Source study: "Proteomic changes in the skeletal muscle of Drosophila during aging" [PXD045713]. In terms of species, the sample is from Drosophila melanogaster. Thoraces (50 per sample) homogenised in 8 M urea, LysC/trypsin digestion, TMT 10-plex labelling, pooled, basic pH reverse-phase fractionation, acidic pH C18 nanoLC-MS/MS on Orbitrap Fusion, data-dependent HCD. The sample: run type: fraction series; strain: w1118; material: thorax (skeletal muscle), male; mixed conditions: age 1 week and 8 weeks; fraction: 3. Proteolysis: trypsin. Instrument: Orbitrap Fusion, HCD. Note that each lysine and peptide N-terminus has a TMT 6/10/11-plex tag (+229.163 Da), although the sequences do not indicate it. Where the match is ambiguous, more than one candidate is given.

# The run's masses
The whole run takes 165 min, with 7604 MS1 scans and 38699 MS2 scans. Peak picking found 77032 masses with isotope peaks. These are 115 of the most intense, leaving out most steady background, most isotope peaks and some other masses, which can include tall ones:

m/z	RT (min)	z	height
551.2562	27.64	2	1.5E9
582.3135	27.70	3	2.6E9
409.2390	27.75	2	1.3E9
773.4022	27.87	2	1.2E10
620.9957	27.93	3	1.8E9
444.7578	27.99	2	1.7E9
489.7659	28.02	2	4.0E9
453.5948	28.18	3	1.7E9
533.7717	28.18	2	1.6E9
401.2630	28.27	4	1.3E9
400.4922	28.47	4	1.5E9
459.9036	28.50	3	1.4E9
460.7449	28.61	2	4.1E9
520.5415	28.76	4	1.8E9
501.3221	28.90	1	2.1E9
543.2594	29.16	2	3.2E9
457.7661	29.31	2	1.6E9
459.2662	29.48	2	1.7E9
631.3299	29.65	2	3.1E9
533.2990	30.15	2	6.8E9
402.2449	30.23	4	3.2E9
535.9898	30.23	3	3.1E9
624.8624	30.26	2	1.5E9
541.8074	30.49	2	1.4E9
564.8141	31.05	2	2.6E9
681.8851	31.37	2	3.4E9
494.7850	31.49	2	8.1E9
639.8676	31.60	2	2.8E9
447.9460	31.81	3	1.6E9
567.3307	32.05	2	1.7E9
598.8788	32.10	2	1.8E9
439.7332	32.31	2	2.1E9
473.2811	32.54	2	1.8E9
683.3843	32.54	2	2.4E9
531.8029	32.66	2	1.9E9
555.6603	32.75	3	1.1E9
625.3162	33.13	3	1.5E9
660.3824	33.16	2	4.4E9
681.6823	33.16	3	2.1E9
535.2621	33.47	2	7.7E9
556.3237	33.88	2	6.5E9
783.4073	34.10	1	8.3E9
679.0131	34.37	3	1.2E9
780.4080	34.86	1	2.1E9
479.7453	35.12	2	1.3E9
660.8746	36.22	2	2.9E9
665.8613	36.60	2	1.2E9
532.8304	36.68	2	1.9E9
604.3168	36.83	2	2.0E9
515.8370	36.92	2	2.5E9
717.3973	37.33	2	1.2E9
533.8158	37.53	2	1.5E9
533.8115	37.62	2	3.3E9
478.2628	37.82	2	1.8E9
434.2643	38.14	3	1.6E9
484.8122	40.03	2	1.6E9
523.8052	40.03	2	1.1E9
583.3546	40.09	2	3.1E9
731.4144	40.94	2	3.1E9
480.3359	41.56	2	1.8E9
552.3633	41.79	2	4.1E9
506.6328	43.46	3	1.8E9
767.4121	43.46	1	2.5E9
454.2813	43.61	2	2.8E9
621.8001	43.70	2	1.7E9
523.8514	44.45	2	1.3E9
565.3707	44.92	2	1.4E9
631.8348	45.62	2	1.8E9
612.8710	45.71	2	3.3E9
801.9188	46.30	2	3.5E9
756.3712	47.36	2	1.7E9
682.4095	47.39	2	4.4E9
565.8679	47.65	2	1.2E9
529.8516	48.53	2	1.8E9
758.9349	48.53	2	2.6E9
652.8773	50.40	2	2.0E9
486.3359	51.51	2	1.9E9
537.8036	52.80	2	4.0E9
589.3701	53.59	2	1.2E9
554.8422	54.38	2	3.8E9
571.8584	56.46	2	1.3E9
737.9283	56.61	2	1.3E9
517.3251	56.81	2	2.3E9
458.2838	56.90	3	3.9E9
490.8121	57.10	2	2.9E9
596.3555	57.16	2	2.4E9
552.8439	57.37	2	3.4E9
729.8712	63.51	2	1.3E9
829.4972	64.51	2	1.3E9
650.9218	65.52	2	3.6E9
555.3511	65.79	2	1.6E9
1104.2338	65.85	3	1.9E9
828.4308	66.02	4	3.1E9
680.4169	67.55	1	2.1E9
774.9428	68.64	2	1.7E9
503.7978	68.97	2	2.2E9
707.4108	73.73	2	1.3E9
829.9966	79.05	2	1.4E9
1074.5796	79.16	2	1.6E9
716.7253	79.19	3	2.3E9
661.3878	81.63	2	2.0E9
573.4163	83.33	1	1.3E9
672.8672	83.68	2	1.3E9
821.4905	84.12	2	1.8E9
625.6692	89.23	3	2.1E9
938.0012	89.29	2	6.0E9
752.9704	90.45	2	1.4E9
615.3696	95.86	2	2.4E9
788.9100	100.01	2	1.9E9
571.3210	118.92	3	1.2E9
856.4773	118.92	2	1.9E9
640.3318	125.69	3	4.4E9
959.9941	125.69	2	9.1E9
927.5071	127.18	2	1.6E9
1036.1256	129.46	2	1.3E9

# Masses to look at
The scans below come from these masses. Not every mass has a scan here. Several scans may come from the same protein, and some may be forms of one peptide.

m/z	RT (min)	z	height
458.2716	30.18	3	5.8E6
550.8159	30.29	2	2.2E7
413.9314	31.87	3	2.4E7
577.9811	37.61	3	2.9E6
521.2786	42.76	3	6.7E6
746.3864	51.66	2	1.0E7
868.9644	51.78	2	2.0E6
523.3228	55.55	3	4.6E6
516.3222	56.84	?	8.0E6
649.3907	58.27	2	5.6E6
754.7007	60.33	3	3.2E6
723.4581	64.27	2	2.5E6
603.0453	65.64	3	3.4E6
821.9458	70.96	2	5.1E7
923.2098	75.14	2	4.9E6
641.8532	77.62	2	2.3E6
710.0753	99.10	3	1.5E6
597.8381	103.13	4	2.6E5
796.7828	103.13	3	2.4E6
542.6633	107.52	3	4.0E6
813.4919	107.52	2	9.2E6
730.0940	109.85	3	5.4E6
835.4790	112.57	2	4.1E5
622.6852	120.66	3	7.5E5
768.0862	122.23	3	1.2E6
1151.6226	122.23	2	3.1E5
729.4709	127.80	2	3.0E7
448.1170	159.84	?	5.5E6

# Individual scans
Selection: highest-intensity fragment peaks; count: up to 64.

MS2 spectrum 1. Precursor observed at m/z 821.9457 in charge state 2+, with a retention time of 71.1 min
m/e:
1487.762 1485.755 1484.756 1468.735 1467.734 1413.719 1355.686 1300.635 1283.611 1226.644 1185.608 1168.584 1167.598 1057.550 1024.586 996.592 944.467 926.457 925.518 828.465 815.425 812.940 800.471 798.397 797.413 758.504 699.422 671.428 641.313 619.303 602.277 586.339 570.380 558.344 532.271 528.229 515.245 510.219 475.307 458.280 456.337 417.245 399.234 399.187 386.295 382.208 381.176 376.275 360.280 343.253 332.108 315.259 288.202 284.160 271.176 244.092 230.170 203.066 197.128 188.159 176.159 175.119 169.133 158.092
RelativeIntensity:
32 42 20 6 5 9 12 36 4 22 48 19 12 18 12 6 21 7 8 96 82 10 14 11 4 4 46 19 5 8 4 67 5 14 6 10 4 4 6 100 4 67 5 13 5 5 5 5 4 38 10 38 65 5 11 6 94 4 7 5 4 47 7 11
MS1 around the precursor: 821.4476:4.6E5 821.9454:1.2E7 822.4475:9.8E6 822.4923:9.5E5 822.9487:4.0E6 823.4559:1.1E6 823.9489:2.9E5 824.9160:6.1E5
Best match: IDQIEPVSDELR
ID confidence: confident, 99%
Other candidates: -
Source protein: General odorant-binding protein 57c (Obp57c, Q9V931)
Interpreted peaks:
y1-NH3 158.092
int. PV-CO 169.133
y1 175.119
int. PV 197.128
int. SD 203.066
cleaved tag 230.170
int. DQ 244.092
y2-NH3 271.176
int. PVS 284.160
y2 288.202
a1 315.259
int. SDE 332.108
b1 343.253
int. PVSD 399.187
y3-H2O 399.234
y3 417.245
b2 458.280
y4-NH3 515.245
int. PVSDE 528.229
y4 532.271
a3 558.344
b3 586.339
y5-NH3 602.277
y5 619.303
int. PVSDEL 641.313
a4 671.428
b4 699.422
y7-H2O 797.413
y7-NH3 798.397
a5 800.471
prec-H2O++ 812.940
y7 815.425
b5 828.465
b6 925.518
y8-H2O 926.457
y8 944.467
a7 996.592
b7 1024.586
y9 1057.550
y10-H2O 1167.598
y10-NH3 1168.584
y10 1185.608
b9 1226.644
y11-NH3 1283.611
y11 1300.635
b10 1355.686

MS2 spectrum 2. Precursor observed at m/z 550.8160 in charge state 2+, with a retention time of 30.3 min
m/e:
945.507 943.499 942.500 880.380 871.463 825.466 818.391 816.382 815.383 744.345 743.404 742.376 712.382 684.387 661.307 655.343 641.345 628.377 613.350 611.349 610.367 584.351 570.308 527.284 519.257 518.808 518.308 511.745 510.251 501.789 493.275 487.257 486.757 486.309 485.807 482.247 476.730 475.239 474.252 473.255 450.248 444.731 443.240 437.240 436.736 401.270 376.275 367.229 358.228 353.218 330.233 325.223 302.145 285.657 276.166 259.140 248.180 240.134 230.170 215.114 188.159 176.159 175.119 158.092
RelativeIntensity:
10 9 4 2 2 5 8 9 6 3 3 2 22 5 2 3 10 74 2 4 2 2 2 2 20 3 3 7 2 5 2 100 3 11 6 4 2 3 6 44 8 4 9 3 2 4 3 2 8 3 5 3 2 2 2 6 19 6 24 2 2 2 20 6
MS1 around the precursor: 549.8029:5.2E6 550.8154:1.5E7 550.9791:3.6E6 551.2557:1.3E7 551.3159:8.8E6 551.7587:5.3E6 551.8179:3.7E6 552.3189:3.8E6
Best match: QDPAAITR
ID confidence: confident, 99%
Other candidates: -
Source protein: MMS19 nucleotide excision repair protein (Mms19, Q95U54)
Interpreted peaks:
y1-NH3 158.092
y1 175.119
cleaved tag 230.170
int. PAA 240.134
y2-NH3 259.140
y2 276.166
a1 330.233
int. PAAI 353.218
b1 358.228
b2 473.255
b3 570.308
y6-H2O 610.367
y6-NH3 611.349
a4 613.350
y6 628.377
b4 641.345
a5 684.387
b5 712.382
y7 743.404
b6 825.466

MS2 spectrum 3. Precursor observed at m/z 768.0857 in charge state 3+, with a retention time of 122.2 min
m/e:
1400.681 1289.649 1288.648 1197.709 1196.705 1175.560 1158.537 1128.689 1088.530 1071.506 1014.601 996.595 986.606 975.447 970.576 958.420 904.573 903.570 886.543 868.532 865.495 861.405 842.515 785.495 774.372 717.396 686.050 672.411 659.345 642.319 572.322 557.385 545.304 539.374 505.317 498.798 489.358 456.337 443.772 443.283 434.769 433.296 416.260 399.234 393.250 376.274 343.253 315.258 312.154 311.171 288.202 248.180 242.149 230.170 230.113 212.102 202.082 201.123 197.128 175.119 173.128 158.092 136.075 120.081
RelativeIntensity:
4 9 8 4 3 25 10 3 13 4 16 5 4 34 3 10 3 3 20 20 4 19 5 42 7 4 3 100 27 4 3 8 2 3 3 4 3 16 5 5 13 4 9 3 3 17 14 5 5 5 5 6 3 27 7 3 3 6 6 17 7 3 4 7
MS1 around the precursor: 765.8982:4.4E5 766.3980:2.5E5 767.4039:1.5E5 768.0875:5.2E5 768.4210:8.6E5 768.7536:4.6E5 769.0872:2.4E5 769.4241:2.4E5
Best match: LLTDLTQLSLNSDNEQLR
ID confidence: confident, 99%
Other candidates: -
Source protein: MMS19 nucleotide excision repair protein (Mms19, Q95U54)
Interpreted peaks:
y1-NH3 158.092
int. LS-CO 173.128
y1 175.119
int. LS 201.123
int. NS 202.082
int. TQ-H2O 212.102
int. TQ 230.113
cleaved tag 230.170
int. QL 242.149
y2 288.202
a1 315.258
b1 343.253
y3-NH3 399.234
y3 416.260
b2 456.337
b3-H2O 539.374
y4 545.304
b3 557.385
y5-NH3 642.319
y5 659.345
b4 672.411
y6 774.372
b5 785.495
y7 861.405
b6-H2O 868.532
b6 886.543
y8-NH3 958.420
y8 975.447
a7 986.606
b7-H2O 996.595
b7 1014.601
y9-NH3 1071.506
y9 1088.530
y10-NH3 1158.537
y10 1175.560
b9-H2O 1196.705
b9-H2O isotope 1197.709
y11 1288.648
y11 isotope 1289.649

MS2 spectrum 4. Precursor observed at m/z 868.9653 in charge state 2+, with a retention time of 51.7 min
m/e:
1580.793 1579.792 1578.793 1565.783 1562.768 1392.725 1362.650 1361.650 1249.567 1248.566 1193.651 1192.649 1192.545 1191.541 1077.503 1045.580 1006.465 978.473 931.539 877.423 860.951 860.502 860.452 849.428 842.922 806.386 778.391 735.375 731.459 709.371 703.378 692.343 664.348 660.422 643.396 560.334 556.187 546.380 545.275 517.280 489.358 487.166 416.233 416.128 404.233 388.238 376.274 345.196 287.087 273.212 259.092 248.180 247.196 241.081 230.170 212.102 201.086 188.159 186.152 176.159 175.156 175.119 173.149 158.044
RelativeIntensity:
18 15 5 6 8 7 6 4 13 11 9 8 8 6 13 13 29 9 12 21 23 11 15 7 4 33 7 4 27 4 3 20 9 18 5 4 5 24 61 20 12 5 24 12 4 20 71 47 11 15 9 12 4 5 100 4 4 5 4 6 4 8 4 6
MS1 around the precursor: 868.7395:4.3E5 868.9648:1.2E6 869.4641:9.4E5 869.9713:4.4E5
Best match: DAEFNAEANGIK
ID confidence: confident, 99%
Other candidates: -
Source protein: tRNA (uracil(54)-C(5))-methyltransferase (B5RIS0)
Interpreted peaks:
int. AE 201.086
cleaved tag 230.170
b1 345.196
y1 376.274
a2 388.238
b2 416.233
y2 489.358
a3 517.280
b3 545.275
y3 546.380
y4-NH3 643.396
y4 660.422
a4 664.348
b4 692.343
y5 731.459
a5 778.391
b5 806.386
a6 849.428
prec-NH3++ 860.452
y6 860.502
prec-NH3++ isotope 860.951
b6 877.423
y7 931.539
a7 978.473
b7 1006.465
y8 1045.580
b8 1077.503
b9 1191.541
b9 isotope 1192.545
y9 1192.649
y9 isotope 1193.651
b10 1248.566
b10 isotope 1249.567
b11 1361.650
b11 isotope 1362.650
y11 1392.725

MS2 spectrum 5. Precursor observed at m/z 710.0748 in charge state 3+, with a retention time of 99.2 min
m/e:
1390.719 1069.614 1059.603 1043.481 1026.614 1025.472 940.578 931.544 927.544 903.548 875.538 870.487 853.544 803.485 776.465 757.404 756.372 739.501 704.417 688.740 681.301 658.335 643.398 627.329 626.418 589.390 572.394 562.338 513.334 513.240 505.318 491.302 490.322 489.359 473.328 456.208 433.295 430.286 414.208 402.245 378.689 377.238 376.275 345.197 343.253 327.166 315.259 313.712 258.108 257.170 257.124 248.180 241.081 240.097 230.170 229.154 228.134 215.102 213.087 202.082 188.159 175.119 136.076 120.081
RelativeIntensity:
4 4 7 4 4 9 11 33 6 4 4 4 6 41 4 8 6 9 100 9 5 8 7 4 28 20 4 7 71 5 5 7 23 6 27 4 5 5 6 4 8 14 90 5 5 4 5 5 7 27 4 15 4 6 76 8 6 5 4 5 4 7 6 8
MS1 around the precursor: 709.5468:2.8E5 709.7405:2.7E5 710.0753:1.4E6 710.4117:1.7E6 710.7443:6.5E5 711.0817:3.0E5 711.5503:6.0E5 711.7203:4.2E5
Best match: FIVDVQQESNLLHK
ID confidence: confident, 99%
Other candidates: -
Source protein: MMS19 nucleotide excision repair protein (Mms19, Q95U54)
Interpreted peaks:
F immonium 120.081
int. SN 202.082
int. VD 215.102
int. VQ 228.134
cleaved tag 230.170
int. QE-H2O 240.097
int. QQ 257.124
y2++ 257.170
int. QE 258.108
y3++ 313.712
y1 376.275
b1 377.238
b2 490.322
y2 513.334
b3 589.390
y3 626.418
b4 704.417
y4 739.501
b5 803.485
y5 853.544
a6 903.548
b6 931.544
y6 940.578
b7 1059.603
y7 1069.614
Probably mixed in: DAPNEAESLVVDATLK (3+), giving y2 489.359, b4 627.329, b5 756.372, y5 776.465, y6 875.538, b8 1043.481

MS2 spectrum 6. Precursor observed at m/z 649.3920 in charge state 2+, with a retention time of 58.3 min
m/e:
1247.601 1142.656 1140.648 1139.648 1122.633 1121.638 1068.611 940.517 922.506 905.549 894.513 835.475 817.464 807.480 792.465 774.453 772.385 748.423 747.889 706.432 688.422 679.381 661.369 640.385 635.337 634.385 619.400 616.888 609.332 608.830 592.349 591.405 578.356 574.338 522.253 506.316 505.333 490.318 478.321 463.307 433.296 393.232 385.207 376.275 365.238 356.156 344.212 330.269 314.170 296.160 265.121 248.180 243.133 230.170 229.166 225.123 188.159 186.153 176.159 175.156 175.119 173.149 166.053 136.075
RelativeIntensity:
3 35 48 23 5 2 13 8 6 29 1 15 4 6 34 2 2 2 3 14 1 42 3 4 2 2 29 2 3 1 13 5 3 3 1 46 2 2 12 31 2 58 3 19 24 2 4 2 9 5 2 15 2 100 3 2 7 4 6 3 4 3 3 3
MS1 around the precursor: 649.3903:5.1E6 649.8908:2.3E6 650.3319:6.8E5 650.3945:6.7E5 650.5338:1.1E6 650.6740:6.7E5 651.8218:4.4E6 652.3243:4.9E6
Best match: YLLSESK
ID confidence: confident, 99%
Other candidates: -
Source protein: Ero1-like protein (Ero1L, Q9V3A6)
Interpreted peaks:
Y immonium 136.075
cleaved tag 230.170
a1 365.238
y1 376.275
b1 393.232
y2 463.307
a2 478.321
b2 506.316
y3-H2O 574.338
a3 591.405
y3 592.349
b3 619.400
prec-H2O++ 640.385
y4-H2O 661.369
y4 679.381
b4-H2O 688.422
b4 706.432
y5-H2O 774.453
y5 792.465
a5 807.480
b5-H2O 817.464
b5 835.475
a6 894.513
y6 905.549
b6 922.506

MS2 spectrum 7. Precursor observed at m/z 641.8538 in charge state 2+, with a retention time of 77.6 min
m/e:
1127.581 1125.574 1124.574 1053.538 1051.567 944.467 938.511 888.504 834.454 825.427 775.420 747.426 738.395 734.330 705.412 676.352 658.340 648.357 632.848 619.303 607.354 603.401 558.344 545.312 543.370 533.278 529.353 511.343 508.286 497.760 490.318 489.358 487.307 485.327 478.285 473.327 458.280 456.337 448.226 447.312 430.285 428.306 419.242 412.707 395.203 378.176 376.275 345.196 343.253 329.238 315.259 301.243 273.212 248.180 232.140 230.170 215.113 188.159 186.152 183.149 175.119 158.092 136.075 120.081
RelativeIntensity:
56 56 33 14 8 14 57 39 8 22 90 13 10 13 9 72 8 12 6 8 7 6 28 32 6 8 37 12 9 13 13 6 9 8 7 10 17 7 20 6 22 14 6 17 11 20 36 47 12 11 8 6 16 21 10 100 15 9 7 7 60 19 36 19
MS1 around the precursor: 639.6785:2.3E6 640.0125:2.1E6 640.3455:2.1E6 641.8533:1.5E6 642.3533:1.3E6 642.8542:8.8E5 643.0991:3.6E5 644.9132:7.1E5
Best match: DLSMVIYGR
ID confidence: confident, 99%
Other candidates: -
Source protein: Kinesin-like protein unc-104 (unc-104, A1ZAJ2)
Interpreted peaks:
Y immonium 136.075
y1-NH3 158.092
y1 175.119
y2-NH3 215.113
cleaved tag 230.170
y2 232.140
b1 345.196
y3-NH3 378.176
y3 395.203
a2 430.285
b2 458.280
y4 508.286
b3 545.312
y5 607.354
prec-H2O++ 632.848
a4 648.357
b4-H2O 658.340
b4 676.352
y6 738.395
a5 747.426
b5 775.420
y7 825.427
b6 888.504
y8 938.511
b7 1051.567

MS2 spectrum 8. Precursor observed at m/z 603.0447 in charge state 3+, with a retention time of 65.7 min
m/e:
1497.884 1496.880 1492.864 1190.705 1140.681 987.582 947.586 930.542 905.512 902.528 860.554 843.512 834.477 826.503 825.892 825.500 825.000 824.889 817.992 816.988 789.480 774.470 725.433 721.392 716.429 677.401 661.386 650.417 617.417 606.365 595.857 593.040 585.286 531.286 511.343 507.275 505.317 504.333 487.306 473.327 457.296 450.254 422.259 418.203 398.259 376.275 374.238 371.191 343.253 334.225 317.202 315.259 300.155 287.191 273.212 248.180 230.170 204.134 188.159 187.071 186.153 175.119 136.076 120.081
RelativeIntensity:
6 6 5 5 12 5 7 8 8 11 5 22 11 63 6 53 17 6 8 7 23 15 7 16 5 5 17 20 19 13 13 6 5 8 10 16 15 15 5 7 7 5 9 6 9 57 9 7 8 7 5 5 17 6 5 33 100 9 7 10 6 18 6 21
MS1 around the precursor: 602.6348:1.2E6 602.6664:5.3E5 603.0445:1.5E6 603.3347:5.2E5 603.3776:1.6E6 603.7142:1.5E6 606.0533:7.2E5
Best match: PAIRPLSPELQK
ID confidence: confident, 99%
Other candidates: -
Source protein: RE21492p (CG1211, A8E768)
Interpreted peaks:
cleaved tag 230.170
b4++ 334.225
int. ELQ 371.191
b5-NH3++ 374.238
y1 376.275
b2 398.259
y5++ 422.259
y2-NH3 487.306
y2 504.333
b3 511.343
b9++ 595.857
y3 617.417
b4-NH3 650.417
b11++ 716.429
y5-H2O 825.500
y5 843.512
b6-NH3 860.554
y6 930.542
b7-NH3 947.586
y8 1140.681
b9 1190.705

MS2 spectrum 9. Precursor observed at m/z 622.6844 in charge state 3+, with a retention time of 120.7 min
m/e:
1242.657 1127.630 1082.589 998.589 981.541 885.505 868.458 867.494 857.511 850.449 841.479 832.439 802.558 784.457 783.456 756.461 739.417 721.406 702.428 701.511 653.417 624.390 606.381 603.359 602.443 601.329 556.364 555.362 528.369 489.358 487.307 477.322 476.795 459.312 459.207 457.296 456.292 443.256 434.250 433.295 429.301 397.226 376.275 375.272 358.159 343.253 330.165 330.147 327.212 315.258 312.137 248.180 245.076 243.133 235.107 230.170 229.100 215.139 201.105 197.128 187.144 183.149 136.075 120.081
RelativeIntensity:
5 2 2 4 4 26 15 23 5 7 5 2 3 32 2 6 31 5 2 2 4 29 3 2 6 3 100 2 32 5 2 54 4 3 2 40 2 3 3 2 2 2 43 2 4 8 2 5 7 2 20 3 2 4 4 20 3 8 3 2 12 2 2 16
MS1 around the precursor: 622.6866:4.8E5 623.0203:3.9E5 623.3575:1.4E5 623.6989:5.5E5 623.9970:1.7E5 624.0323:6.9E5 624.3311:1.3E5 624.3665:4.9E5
Best match: LNVPMTLEDFTK
ID confidence: confident, 99%
Other candidates: -
Source protein: Golgi-specific brefeldin A-resistance guanine nucleotide exchange factor 1 (garz, A1Z8W8)
Interpreted peaks:
F immonium 120.081
int. TL-CO 187.144
int. VP 197.128
int. PM-CO 201.105
int. TL 215.139
int. PM 229.100
cleaved tag 230.170
int. LE 243.133
int. ED 245.076
int. PMT-H2O 312.137
a1 315.258
int. PMT 330.147
b1 343.253
int. LED 358.159
y1 376.275
a2 429.301
b2 457.296
int. TLED 459.207
y2-H2O 459.312
y2 477.322
a3 528.369
b3 556.364
y3-H2O 606.381
y3 624.390
b4 653.417
y4-H2O 721.406
y4 739.417
a5 756.461
b5 784.457
y5-H2O 850.449
a6 857.511
b6-H2O 867.494
y5 868.458
b6 885.505
y6 981.541
b7 998.589
y7 1082.589
b8 1127.630
b9 1242.657

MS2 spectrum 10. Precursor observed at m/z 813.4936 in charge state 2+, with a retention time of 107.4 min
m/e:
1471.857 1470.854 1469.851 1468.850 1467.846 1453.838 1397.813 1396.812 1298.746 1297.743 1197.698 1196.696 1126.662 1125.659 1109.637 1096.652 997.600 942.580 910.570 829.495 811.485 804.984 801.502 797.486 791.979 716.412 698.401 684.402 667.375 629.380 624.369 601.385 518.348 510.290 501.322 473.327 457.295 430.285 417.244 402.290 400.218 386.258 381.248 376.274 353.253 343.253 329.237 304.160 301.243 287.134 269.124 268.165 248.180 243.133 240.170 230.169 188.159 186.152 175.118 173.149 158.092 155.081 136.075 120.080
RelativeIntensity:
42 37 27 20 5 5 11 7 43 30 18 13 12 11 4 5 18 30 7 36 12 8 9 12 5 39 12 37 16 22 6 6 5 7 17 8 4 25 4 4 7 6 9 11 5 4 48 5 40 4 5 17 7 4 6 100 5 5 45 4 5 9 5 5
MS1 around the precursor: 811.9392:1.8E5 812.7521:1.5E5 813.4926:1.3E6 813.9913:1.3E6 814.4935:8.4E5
Best match: VTAQSIIPGILER
ID confidence: confident, 99%
Other candidates: -
Source protein: Protein clueless (clu, A1ZAB5)
Interpreted peaks:
int. PG 155.081
y1-NH3 158.092
y1 175.118
cleaved tag 230.169
int. LE 243.133
int. IPG 268.165
y2-NH3 287.134
a1 301.243
y2 304.160
b1 329.237
int. IIPG 381.248
y3-NH3 400.218
a2 402.290
y3 417.244
b2 430.285
a3 473.327
b3 501.322
int. PGILE 510.290
a4 601.385
b4 629.380
y6-NH3 667.375
y6 684.402
b5-H2O 698.401
b5 716.412
y7 797.486
a6 801.502
prec-NH3++ 804.984
b6-H2O 811.485
b6 829.495
y8 910.570
b7 942.580
y9 997.600
b9 1096.652
y10 1125.659
y10 isotope 1126.662
y11 1196.696
y11 isotope 1197.698
y12 1297.743
y12 isotope 1298.746

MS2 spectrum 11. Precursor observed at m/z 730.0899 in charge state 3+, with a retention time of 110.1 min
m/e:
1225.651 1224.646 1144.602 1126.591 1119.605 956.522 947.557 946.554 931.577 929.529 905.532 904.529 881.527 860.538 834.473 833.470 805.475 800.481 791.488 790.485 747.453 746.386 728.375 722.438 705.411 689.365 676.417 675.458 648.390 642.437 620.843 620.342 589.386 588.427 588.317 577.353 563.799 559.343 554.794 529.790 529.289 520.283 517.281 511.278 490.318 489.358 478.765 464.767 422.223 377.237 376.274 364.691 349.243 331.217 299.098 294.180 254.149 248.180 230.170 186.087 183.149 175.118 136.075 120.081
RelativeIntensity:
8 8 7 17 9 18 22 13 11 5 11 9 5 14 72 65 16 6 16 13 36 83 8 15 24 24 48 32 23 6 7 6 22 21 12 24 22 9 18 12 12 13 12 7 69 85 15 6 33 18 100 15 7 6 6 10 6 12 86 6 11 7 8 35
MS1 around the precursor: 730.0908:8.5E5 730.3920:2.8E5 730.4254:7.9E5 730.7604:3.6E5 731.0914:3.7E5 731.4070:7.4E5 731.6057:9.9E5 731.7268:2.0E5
Best match: TADATGPLTSLALASVNK
ID confidence: confident, 99%
Other candidates: -
Source protein: Golgi-specific brefeldin A-resistance guanine nucleotide exchange factor 1 (garz, A1Z8W8)
Interpreted peaks:
cleaved tag 230.170
b1 331.217
y1 376.274
y2 490.318
b3 517.281
b4 588.317
y3 589.386
y4 676.417
b5 689.365
b6-H2O 728.375
b6 746.386
y5 747.453
y6 860.538
y17++ 929.529
y7 931.577
b8 956.522
b10-H2O 1126.591
b10 1144.602

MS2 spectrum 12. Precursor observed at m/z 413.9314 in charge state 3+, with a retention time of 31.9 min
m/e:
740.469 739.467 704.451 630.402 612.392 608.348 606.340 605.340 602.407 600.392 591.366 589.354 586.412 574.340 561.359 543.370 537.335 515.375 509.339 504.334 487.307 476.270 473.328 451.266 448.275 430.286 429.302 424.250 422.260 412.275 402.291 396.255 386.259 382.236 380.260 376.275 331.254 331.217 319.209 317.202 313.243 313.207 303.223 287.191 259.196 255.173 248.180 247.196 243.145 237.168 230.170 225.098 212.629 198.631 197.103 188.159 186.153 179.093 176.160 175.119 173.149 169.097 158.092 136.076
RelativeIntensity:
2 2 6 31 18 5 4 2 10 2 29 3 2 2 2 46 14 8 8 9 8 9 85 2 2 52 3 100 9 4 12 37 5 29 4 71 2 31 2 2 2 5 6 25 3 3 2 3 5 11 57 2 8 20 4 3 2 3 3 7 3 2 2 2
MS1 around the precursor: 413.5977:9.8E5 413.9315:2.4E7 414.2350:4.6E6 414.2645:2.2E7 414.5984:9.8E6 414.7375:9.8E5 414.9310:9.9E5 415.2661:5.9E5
Best match: TVLSHPK
ID confidence: confident, 98%
Other candidates: -
Source protein: Protein clueless (clu, A1ZAB5)
Interpreted peaks:
int. SH-CO 197.103
int. SH 225.098
cleaved tag 230.170
y2++ 237.168
a1 303.223
b1 331.217
y1 376.275
a2 402.291
b2-H2O 412.275
b2 430.286
y2 473.328
a3 515.375
b3 543.370
a4 602.407
b4-H2O 612.392
b4 630.402

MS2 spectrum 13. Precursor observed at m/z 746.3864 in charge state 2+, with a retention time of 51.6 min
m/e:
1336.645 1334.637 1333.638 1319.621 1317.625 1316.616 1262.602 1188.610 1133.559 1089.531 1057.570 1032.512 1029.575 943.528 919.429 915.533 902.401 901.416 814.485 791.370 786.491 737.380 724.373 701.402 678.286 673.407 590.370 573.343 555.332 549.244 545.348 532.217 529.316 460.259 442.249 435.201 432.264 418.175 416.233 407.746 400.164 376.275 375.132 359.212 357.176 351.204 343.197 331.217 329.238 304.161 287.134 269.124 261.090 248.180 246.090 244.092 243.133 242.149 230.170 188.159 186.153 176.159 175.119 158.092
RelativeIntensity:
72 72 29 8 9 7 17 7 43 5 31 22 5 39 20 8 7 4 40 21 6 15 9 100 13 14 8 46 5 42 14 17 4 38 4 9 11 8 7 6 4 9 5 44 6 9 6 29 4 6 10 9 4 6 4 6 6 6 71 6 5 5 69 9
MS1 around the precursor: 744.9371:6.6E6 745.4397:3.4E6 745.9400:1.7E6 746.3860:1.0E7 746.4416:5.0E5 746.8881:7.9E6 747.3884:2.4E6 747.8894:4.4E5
Best match: ETLQLENMER
ID confidence: confident, 99%
Other candidates: -
Source protein: Otopetrin-like a, isoform C (OtopLa, E1JJE6)
Interpreted peaks:
y1-NH3 158.092
y1 175.119
cleaved tag 230.170
int. LQ 242.149
int. LE 243.133
int. EN 244.092
int. NM 246.090
int. ME 261.090
y2-NH3 287.134
y2 304.161
a1 331.217
int. TLQ 343.197
int. LEN 357.176
b1 359.212
int. ENM 375.132
y3-NH3 418.175
a2 432.264
y3 435.201
b2-H2O 442.249
b2 460.259
y4-NH3 532.217
a3 545.348
y4 549.244
b3-H2O 555.332
b3 573.343
a4 673.407
y5 678.286
b4 701.402
prec-H2O++ 737.380
a5 786.491
y6 791.370
b5 814.485
y7-H2O 901.416
y7-NH3 902.401
a6 915.533
y7 919.429
b6 943.528
a7 1029.575
y8 1032.512
b7 1057.570
y9 1133.559
b8 1188.610

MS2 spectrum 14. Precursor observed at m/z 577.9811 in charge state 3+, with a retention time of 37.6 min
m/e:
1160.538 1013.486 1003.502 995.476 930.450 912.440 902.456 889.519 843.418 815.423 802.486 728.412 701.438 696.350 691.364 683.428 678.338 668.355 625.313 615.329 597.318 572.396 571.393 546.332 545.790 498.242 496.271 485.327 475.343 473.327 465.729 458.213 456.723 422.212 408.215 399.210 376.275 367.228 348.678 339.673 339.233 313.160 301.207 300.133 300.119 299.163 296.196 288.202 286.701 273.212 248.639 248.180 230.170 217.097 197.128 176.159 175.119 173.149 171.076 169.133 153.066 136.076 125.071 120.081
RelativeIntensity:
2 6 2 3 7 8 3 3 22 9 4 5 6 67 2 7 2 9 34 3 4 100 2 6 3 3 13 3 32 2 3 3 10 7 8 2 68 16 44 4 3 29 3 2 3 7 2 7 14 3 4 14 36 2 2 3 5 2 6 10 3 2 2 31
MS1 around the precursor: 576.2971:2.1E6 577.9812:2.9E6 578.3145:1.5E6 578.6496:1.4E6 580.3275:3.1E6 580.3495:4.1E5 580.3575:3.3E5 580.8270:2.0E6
Best match: HEEAFSTEPVK
ID confidence: confident, 99%
Other candidates: -
Source protein: Kinesin-like protein unc-104 (unc-104, A1ZAJ2)
Interpreted peaks:
F immonium 120.081
int. PV-CO 169.133
int. PV 197.128
cleaved tag 230.170
b2++ 248.639
y3++ 286.701
b3++ 313.160
a1 339.233
b4-H2O++ 339.673
b4++ 348.678
b1 367.228
y1 376.275
b5++ 422.212
b6-H2O++ 456.723
b6++ 465.729
y2 475.343
b2 496.271
y3 572.396
a3 597.318
b3 625.313
a4 668.355
b4-H2O 678.338
y4-H2O 683.428
b4 696.350
y4 701.438
y5 802.486
a5 815.423
b5 843.418
y6 889.519
a6 902.456
b6-H2O 912.440
b6 930.450
b7-H2O 1013.486
b8 1160.538

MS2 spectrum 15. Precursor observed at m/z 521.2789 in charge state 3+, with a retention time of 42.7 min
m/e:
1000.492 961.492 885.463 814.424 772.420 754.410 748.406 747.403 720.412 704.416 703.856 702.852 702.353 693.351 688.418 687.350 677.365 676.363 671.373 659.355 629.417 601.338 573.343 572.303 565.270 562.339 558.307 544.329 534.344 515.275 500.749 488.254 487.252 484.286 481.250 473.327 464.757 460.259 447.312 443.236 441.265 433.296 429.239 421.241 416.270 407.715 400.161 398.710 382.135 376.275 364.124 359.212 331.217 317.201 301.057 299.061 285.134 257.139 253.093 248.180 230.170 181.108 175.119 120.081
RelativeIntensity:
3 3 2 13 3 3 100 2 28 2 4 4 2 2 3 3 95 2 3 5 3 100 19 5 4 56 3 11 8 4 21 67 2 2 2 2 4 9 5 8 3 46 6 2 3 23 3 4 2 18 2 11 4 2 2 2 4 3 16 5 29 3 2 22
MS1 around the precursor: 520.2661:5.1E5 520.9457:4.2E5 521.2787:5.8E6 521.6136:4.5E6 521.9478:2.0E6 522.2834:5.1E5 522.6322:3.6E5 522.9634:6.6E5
Best match: EELFHDEGK
ID confidence: confident, 99%
Other candidates: -
Source protein: Golgi-specific brefeldin A-resistance guanine nucleotide exchange factor 1 (garz, A1Z8W8)
Interpreted peaks:
F immonium 120.081
cleaved tag 230.170
int. HD 253.093
int. FH-CO 257.139
int. FH 285.134
a1 331.217
b1 359.212
int. HDE-H2O 364.124
y1 376.275
int. HDE 382.135
y5-H2O++ 398.710
int. FHD 400.161
y5++ 407.715
y2-NH3 416.270
y2 433.296
b5++ 443.236
a2 460.259
y6++ 481.250
b2 488.254
b6++ 500.749
prec-H2O+++ 515.275
y3-H2O 544.329
y3 562.339
b7++ 565.270
a3 573.343
b3 601.338
y4-H2O 659.355
y4 677.365
a4 720.412
b4 748.406
y5 814.424
b5 885.463
y6 961.492
b6 1000.492

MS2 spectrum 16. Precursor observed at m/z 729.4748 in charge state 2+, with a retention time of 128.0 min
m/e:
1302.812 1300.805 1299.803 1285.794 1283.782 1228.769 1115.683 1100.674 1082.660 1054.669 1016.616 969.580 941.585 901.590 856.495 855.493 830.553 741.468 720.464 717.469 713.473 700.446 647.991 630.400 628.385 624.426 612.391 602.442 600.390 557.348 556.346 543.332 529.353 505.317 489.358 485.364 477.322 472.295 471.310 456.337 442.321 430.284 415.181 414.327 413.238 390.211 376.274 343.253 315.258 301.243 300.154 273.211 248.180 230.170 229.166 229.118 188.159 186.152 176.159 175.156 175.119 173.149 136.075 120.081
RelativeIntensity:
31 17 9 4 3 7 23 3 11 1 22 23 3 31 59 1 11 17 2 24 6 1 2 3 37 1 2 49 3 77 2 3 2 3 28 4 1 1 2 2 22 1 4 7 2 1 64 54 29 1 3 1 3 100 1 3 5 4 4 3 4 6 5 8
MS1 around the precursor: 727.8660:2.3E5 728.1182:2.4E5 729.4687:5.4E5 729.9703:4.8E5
Best match: LVDAIDLLK
ID confidence: fairly confident, 90%
Other candidates: -
Source protein: RE12806p (SmydA-3, Q9VKN9)
Interpreted peaks:
int. ID 229.118
cleaved tag 230.170
int. DAI 300.154
a1 315.258
b1 343.253
y1 376.274
int. AIDL 413.238
a2 414.327
int. DAID 415.181
b2 442.321
y2 489.358
a3 529.353
b3 557.348
a4 600.390
y3 602.442
b4 628.385
y4-NH3 700.446
a5 713.473
y4 717.469
prec-H2O++ 720.464
b5 741.468
y5 830.553
b6 856.495
y6 901.590
a7 941.585
b7 969.580
y7 1016.616
a8 1054.669
b8 1082.660
y8 1115.683

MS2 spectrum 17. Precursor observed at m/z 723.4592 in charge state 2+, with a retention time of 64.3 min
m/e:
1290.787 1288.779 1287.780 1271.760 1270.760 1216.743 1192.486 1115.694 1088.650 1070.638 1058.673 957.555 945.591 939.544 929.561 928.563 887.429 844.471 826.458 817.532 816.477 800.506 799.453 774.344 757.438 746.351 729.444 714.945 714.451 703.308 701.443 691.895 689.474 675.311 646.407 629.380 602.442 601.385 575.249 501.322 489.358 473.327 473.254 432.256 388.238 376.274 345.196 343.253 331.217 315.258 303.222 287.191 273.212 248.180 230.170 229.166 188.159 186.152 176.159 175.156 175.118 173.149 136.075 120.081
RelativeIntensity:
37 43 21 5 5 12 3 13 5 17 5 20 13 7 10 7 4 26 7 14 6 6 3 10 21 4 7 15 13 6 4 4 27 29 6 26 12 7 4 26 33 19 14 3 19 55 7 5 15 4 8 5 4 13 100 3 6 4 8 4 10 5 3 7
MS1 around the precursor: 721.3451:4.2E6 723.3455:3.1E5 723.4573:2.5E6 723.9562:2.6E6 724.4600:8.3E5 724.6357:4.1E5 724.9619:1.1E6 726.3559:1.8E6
Best match: TGLQQSILK
ID confidence: confident, 99%
Other candidates: -
Source protein: Nostrin, isoform H (Nost, X2JAX8)
Interpreted peaks:
cleaved tag 230.170
a1 303.222
b1 331.217
y1 376.274
b2 388.238
a3 473.327
y2 489.358
b3 501.322
a4 601.385
y3 602.442
b4 629.380
y4 689.474
prec-H2O++ 714.451
prec-NH3++ 714.945
a5 729.444
b5 757.438
y5-NH3 800.506
a6 816.477
y5 817.532
b6-H2O 826.458
b6 844.471
y6-NH3 928.563
a7 929.561
b7-H2O 939.544
y6 945.591
b7 957.555
y7 1058.673
b8 1070.638
y8 1115.694

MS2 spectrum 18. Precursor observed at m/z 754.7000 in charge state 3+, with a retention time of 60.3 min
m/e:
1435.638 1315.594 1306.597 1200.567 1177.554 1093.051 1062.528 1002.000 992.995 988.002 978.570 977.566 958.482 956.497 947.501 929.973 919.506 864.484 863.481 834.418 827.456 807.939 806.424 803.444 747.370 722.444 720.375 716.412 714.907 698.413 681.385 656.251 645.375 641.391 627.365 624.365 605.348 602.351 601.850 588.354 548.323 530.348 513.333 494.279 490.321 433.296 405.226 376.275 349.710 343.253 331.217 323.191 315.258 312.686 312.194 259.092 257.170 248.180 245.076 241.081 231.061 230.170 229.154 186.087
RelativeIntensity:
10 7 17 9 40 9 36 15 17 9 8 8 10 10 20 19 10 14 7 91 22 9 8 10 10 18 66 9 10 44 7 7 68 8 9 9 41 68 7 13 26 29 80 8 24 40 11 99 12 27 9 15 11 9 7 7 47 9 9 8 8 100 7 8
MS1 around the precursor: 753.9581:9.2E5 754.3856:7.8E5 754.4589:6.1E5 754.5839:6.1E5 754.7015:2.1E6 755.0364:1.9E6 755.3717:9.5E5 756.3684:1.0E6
Best match: LFDDNLDDEEEGQHK
ID confidence: confident, 99%
Other candidates: -
Source protein: Twenty-four, isoform B (tyf, Q9W4M7)
Interpreted peaks:
int. GQ 186.087
cleaved tag 230.170
int. DD 231.061
int. EE-H2O 241.081
int. DE 245.076
y2++ 257.170
int. EE 259.092
y3-NH3++ 312.686
a1 315.258
b1 343.253
y4++ 349.710
y1 376.275
y5-H2O++ 405.226
b2 490.321
y2 513.333
b3 605.348
y3-NH3 624.365
y3 641.391
y4-NH3 681.385
y4 698.413
b4 720.375
a5 806.424
y5 827.456
b5 834.418
a6 919.506
b6 947.501
y6 956.497
b7 1062.528
b8 1177.554
y8 1200.567
b9 1306.597
y9 1315.594
b10 1435.638

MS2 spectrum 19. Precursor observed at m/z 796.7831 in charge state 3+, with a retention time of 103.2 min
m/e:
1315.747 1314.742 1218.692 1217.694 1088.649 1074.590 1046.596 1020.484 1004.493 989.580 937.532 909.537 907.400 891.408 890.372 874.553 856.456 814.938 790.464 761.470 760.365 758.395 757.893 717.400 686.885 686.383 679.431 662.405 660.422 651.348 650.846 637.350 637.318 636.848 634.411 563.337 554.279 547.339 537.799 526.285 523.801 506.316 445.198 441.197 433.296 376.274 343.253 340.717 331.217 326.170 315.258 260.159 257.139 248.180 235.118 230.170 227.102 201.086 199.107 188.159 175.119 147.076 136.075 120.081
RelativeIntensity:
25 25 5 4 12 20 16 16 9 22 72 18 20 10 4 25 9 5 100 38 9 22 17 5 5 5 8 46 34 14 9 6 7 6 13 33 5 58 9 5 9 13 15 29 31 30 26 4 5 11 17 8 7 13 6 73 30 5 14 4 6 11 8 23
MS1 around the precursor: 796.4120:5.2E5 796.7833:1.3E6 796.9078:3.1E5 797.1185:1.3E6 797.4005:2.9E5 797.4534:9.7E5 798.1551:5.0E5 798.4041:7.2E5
Best match: IYGVQFHPEVDLTINGK
ID confidence: confident, 99%
Other candidates: -
Source protein: GMP synthase (glutamine-hydrolyzing) (bur, Q8WSN4)
Interpreted peaks:
F immonium 120.081
Y immonium 136.075
int. PE-CO 199.107
int. PE 227.102
cleaved tag 230.170
int. HP 235.118
a1 315.258
int. PEV 326.170
b1 343.253
y1 376.274
y2 433.296
int. PEVD 441.197
b2 506.316
b7++ 537.799
y3 547.339
int. PEVDL 554.279
b3 563.337
a4 634.411
b9++ 650.846
b9++ isotope 651.348
y4 660.422
b4 662.405
y11-H2O++ 717.400
b11++ 757.893
b11++ isotope 758.395
y5 761.470
b5 790.464
y6 874.553
a6 909.537
b6 937.532
y7 989.580
a7 1046.596
b7 1074.590
y8 1088.649
y9 1217.694
y9 isotope 1218.692
y10 1314.742
y10 isotope 1315.747

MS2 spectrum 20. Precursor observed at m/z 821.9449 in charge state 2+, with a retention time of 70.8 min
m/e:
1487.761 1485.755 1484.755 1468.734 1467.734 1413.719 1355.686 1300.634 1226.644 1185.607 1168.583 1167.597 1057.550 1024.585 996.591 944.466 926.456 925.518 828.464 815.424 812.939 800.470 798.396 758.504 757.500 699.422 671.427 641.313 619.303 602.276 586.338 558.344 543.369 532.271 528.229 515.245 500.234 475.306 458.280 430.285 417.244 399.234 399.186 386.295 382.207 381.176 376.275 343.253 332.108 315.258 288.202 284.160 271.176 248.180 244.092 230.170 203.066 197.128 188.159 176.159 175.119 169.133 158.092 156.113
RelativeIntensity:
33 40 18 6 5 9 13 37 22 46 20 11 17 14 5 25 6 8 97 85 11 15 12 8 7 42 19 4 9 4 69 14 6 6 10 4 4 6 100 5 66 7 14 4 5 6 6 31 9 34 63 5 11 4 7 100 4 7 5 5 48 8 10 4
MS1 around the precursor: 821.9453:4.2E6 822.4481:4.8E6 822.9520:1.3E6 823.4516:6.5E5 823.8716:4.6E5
Same precursor as scan 1 and at about the same time. The peaks in common include scan 1's y3, y4, y5, y7, y8, y9, y10 and y11.
Best match: IDQIEPVSDELR
ID confidence: confident, 99%
Other candidates: -
Source protein: General odorant-binding protein 57c (Obp57c, Q9V931)
Interpreted peaks:
y1-NH3 158.092
int. PV-CO 169.133
y1 175.119
int. PV 197.128
int. SD 203.066
cleaved tag 230.170
int. DQ 244.092
y2-NH3 271.176
int. PVS 284.160
y2 288.202
a1 315.258
int. SDE 332.108
b1 343.253
int. PVSD 399.186
y3-H2O 399.234
y3 417.244
a2 430.285
b2 458.280
y4-NH3 515.245
int. PVSDE 528.229
y4 532.271
a3 558.344
b3 586.338
y5-NH3 602.276
y5 619.303
int. PVSDEL 641.313
a4 671.427
b4 699.422
y7-NH3 798.396
a5 800.470
prec-H2O++ 812.939
y7 815.424
b5 828.464
b6 925.518
y8-H2O 926.456
y8 944.466
a7 996.591
b7 1024.585
y9 1057.550
y10-H2O 1167.597
y10-NH3 1168.583
y10 1185.607
b9 1226.644
y11 1300.634
b10 1355.686

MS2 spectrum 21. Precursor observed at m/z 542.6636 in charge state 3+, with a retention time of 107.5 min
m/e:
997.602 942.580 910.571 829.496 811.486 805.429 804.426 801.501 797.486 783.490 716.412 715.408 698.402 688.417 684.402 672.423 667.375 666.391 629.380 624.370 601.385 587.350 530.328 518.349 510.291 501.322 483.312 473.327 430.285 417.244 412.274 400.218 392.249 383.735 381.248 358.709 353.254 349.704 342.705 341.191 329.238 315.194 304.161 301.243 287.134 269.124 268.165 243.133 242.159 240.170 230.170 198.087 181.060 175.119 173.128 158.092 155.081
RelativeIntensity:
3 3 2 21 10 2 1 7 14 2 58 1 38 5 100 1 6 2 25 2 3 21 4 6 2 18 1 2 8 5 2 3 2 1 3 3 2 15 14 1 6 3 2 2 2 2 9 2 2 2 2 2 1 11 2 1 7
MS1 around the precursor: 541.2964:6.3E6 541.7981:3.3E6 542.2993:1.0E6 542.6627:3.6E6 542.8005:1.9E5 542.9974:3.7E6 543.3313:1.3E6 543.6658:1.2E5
The same neutral mass as scan 10, at another charge and at about the same time. The peaks in common include scan 10's b7, y1, y2, y3, y6, y7, y8 and y9.
Best match: VTAQSIIPGILER
ID confidence: confident, 99%
Other candidates: -
Source protein: Protein clueless (clu, A1ZAB5)
Interpreted peaks:
int. PG 155.081
y1-NH3 158.092
y1 175.119
cleaved tag 230.170
int. LE 243.133
int. IPG 268.165
y2-NH3 287.134
a1 301.243
y2 304.161
b1 329.238
y6++ 342.705
int. IIPG 381.248
y3-NH3 400.218
b2-H2O 412.274
y3 417.244
b2 430.285
a3 473.327
b3-H2O 483.312
b3 501.322
int. PGILE 510.291
y4 530.328
y5 587.350
a4 601.385
b4 629.380
y6-H2O 666.391
y6-NH3 667.375
y6 684.402
a5 688.417
b5-H2O 698.402
b5 716.412
y7 797.486
a6 801.501
b6-H2O 811.486
b6 829.496
y8 910.571
b7 942.580
y9 997.602

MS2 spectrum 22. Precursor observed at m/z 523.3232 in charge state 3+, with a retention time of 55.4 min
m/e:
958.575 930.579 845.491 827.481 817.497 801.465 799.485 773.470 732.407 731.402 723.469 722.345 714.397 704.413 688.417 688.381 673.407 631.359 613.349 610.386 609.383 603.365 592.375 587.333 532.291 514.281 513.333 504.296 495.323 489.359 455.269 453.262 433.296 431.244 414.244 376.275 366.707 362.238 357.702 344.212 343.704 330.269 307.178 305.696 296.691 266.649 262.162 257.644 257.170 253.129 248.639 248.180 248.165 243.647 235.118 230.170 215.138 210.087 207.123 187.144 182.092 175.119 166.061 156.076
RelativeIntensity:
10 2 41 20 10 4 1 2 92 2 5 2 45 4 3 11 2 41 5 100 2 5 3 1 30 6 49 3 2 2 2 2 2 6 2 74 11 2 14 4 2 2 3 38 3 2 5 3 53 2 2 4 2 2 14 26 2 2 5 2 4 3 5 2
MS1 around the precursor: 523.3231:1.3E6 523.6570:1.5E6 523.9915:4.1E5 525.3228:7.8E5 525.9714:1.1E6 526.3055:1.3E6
Best match: NSTVTLLPHK
ID confidence: confident, 99%
Other candidates: -
Source protein: Kinesin-like protein unc-104 (unc-104, A1ZAJ2)
Interpreted peaks:
int. TL-CO 187.144
int. PH-CO 207.123
int. TL 215.138
cleaved tag 230.170
int. PH 235.118
y2++ 257.170
y3++ 305.696
b1 344.212
y4++ 362.238
y1 376.275
b2 431.244
y2-H2O 495.323
a3 504.296
y2 513.333
b3-H2O 514.281
b3 532.291
y3-H2O 592.375
a4 603.365
y3 610.386
b4-H2O 613.349
b4 631.359
a5 704.413
b5-H2O 714.397
y4 723.469
b5 732.407
a6 817.497
b6-H2O 827.481
b6 845.491
a7 930.579
b7 958.575

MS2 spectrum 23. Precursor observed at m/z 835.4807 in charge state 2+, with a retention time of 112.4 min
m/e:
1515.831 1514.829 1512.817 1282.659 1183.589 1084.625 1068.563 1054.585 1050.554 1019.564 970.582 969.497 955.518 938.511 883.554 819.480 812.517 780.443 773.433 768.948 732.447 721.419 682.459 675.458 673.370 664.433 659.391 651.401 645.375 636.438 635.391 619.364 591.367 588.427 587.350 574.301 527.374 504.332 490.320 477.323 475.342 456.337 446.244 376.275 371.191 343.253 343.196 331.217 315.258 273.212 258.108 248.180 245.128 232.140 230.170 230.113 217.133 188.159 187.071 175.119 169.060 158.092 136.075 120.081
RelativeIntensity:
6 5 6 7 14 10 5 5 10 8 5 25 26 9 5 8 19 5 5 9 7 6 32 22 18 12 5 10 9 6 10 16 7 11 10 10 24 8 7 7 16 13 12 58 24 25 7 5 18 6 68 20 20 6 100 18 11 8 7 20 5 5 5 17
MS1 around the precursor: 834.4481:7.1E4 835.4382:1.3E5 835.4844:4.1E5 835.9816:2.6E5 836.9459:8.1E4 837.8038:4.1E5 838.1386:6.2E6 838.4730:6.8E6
Best match: IFELSAEFQK
ID confidence: confident, 99%
Other candidates: -
Source protein: SAGA factor-like TAF6 (Saf6, Q9VPT4)
Interpreted peaks:
F immonium 120.081
cleaved tag 230.170
a1 315.258
b1 343.253
y1 376.275
b2 490.320
y2 504.332
a3 591.367
b3 619.364
y3 651.401
b4 732.447
y4 780.443
b5 819.480
y6 938.511
b7 1019.564

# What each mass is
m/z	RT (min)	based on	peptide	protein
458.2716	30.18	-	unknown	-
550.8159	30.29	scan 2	QDPAAITR	Mms19
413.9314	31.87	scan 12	TVLSHPK	clu
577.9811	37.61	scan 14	HEEAFSTEPVK	unc-104
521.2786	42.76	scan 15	EELFHDEGK	garz
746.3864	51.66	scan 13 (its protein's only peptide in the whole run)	ETLQLENMER	OtopLa (rests on one peptide)
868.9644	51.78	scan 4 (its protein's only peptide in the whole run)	DAEFNAEANGIK	tRNA (uracil(54)-C(5))-methyltransferase (B5RIS0) (rests on one peptide)
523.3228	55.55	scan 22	NSTVTLLPHK	unc-104
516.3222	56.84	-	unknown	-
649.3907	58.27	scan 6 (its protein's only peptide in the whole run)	YLLSESK	Ero1L (rests on one peptide)
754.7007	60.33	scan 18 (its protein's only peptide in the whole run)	LFDDNLDDEEEGQHK	tyf (rests on one peptide)
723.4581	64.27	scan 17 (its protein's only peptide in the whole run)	TGLQQSILK	Nost (rests on one peptide)
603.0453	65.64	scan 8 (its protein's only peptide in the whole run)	PAIRPLSPELQK	RE21492p (A8E768) (rests on one peptide)
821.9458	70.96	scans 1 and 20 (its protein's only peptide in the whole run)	IDQIEPVSDELR	Obp57c (rests on one peptide)
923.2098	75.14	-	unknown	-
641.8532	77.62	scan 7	DLSMVIYGR	unc-104
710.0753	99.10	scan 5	FIVDVQQESNLLHK	Mms19
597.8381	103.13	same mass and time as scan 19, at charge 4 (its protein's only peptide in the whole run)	IYGVQFHPEVDLTINGK	bur (rests on one peptide)
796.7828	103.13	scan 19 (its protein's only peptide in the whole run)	IYGVQFHPEVDLTINGK	bur (rests on one peptide)
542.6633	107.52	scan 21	VTAQSIIPGILER	clu
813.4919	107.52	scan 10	VTAQSIIPGILER	clu
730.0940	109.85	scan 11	TADATGPLTSLALASVNK	garz
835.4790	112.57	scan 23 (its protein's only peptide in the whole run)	IFELSAEFQK	Saf6 (rests on one peptide)
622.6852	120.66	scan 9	LNVPMTLEDFTK	garz
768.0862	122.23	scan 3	LLTDLTQLSLNSDNEQLR	Mms19
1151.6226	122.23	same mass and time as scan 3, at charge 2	LLTDLTQLSLNSDNEQLR	Mms19
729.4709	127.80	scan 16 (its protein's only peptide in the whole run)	LVDAIDLLK	SmydA-3 (rests on one peptide)
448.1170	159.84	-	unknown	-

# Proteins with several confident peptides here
- Scans 2, 3 and 5: 3 peptides of MMS19 nucleotide excision repair protein (Mms19, Q95U54). These scans cover residues 222-229, 581-594 and 671-688 of its 959 residues.
- Scans 7, 14 and 22: 3 peptides of Kinesin-like protein unc-104 (unc-104, A1ZAJ2). These scans cover residues 530-539, 1010-1020 and 1268-1276 of its 1670 residues.
- Scans 9, 11 and 15: 3 peptides of Golgi-specific brefeldin A-resistance guanine nucleotide exchange factor 1 (garz, A1Z8W8). These scans cover residues 76-93, 791-802 and 1659-1667 of its 1983 residues.
- Scans 10, 12 and 21: 2 peptides of Protein clueless (clu, A1ZAB5). These scans cover residues 571-583 and 599-605 of its 1448 residues.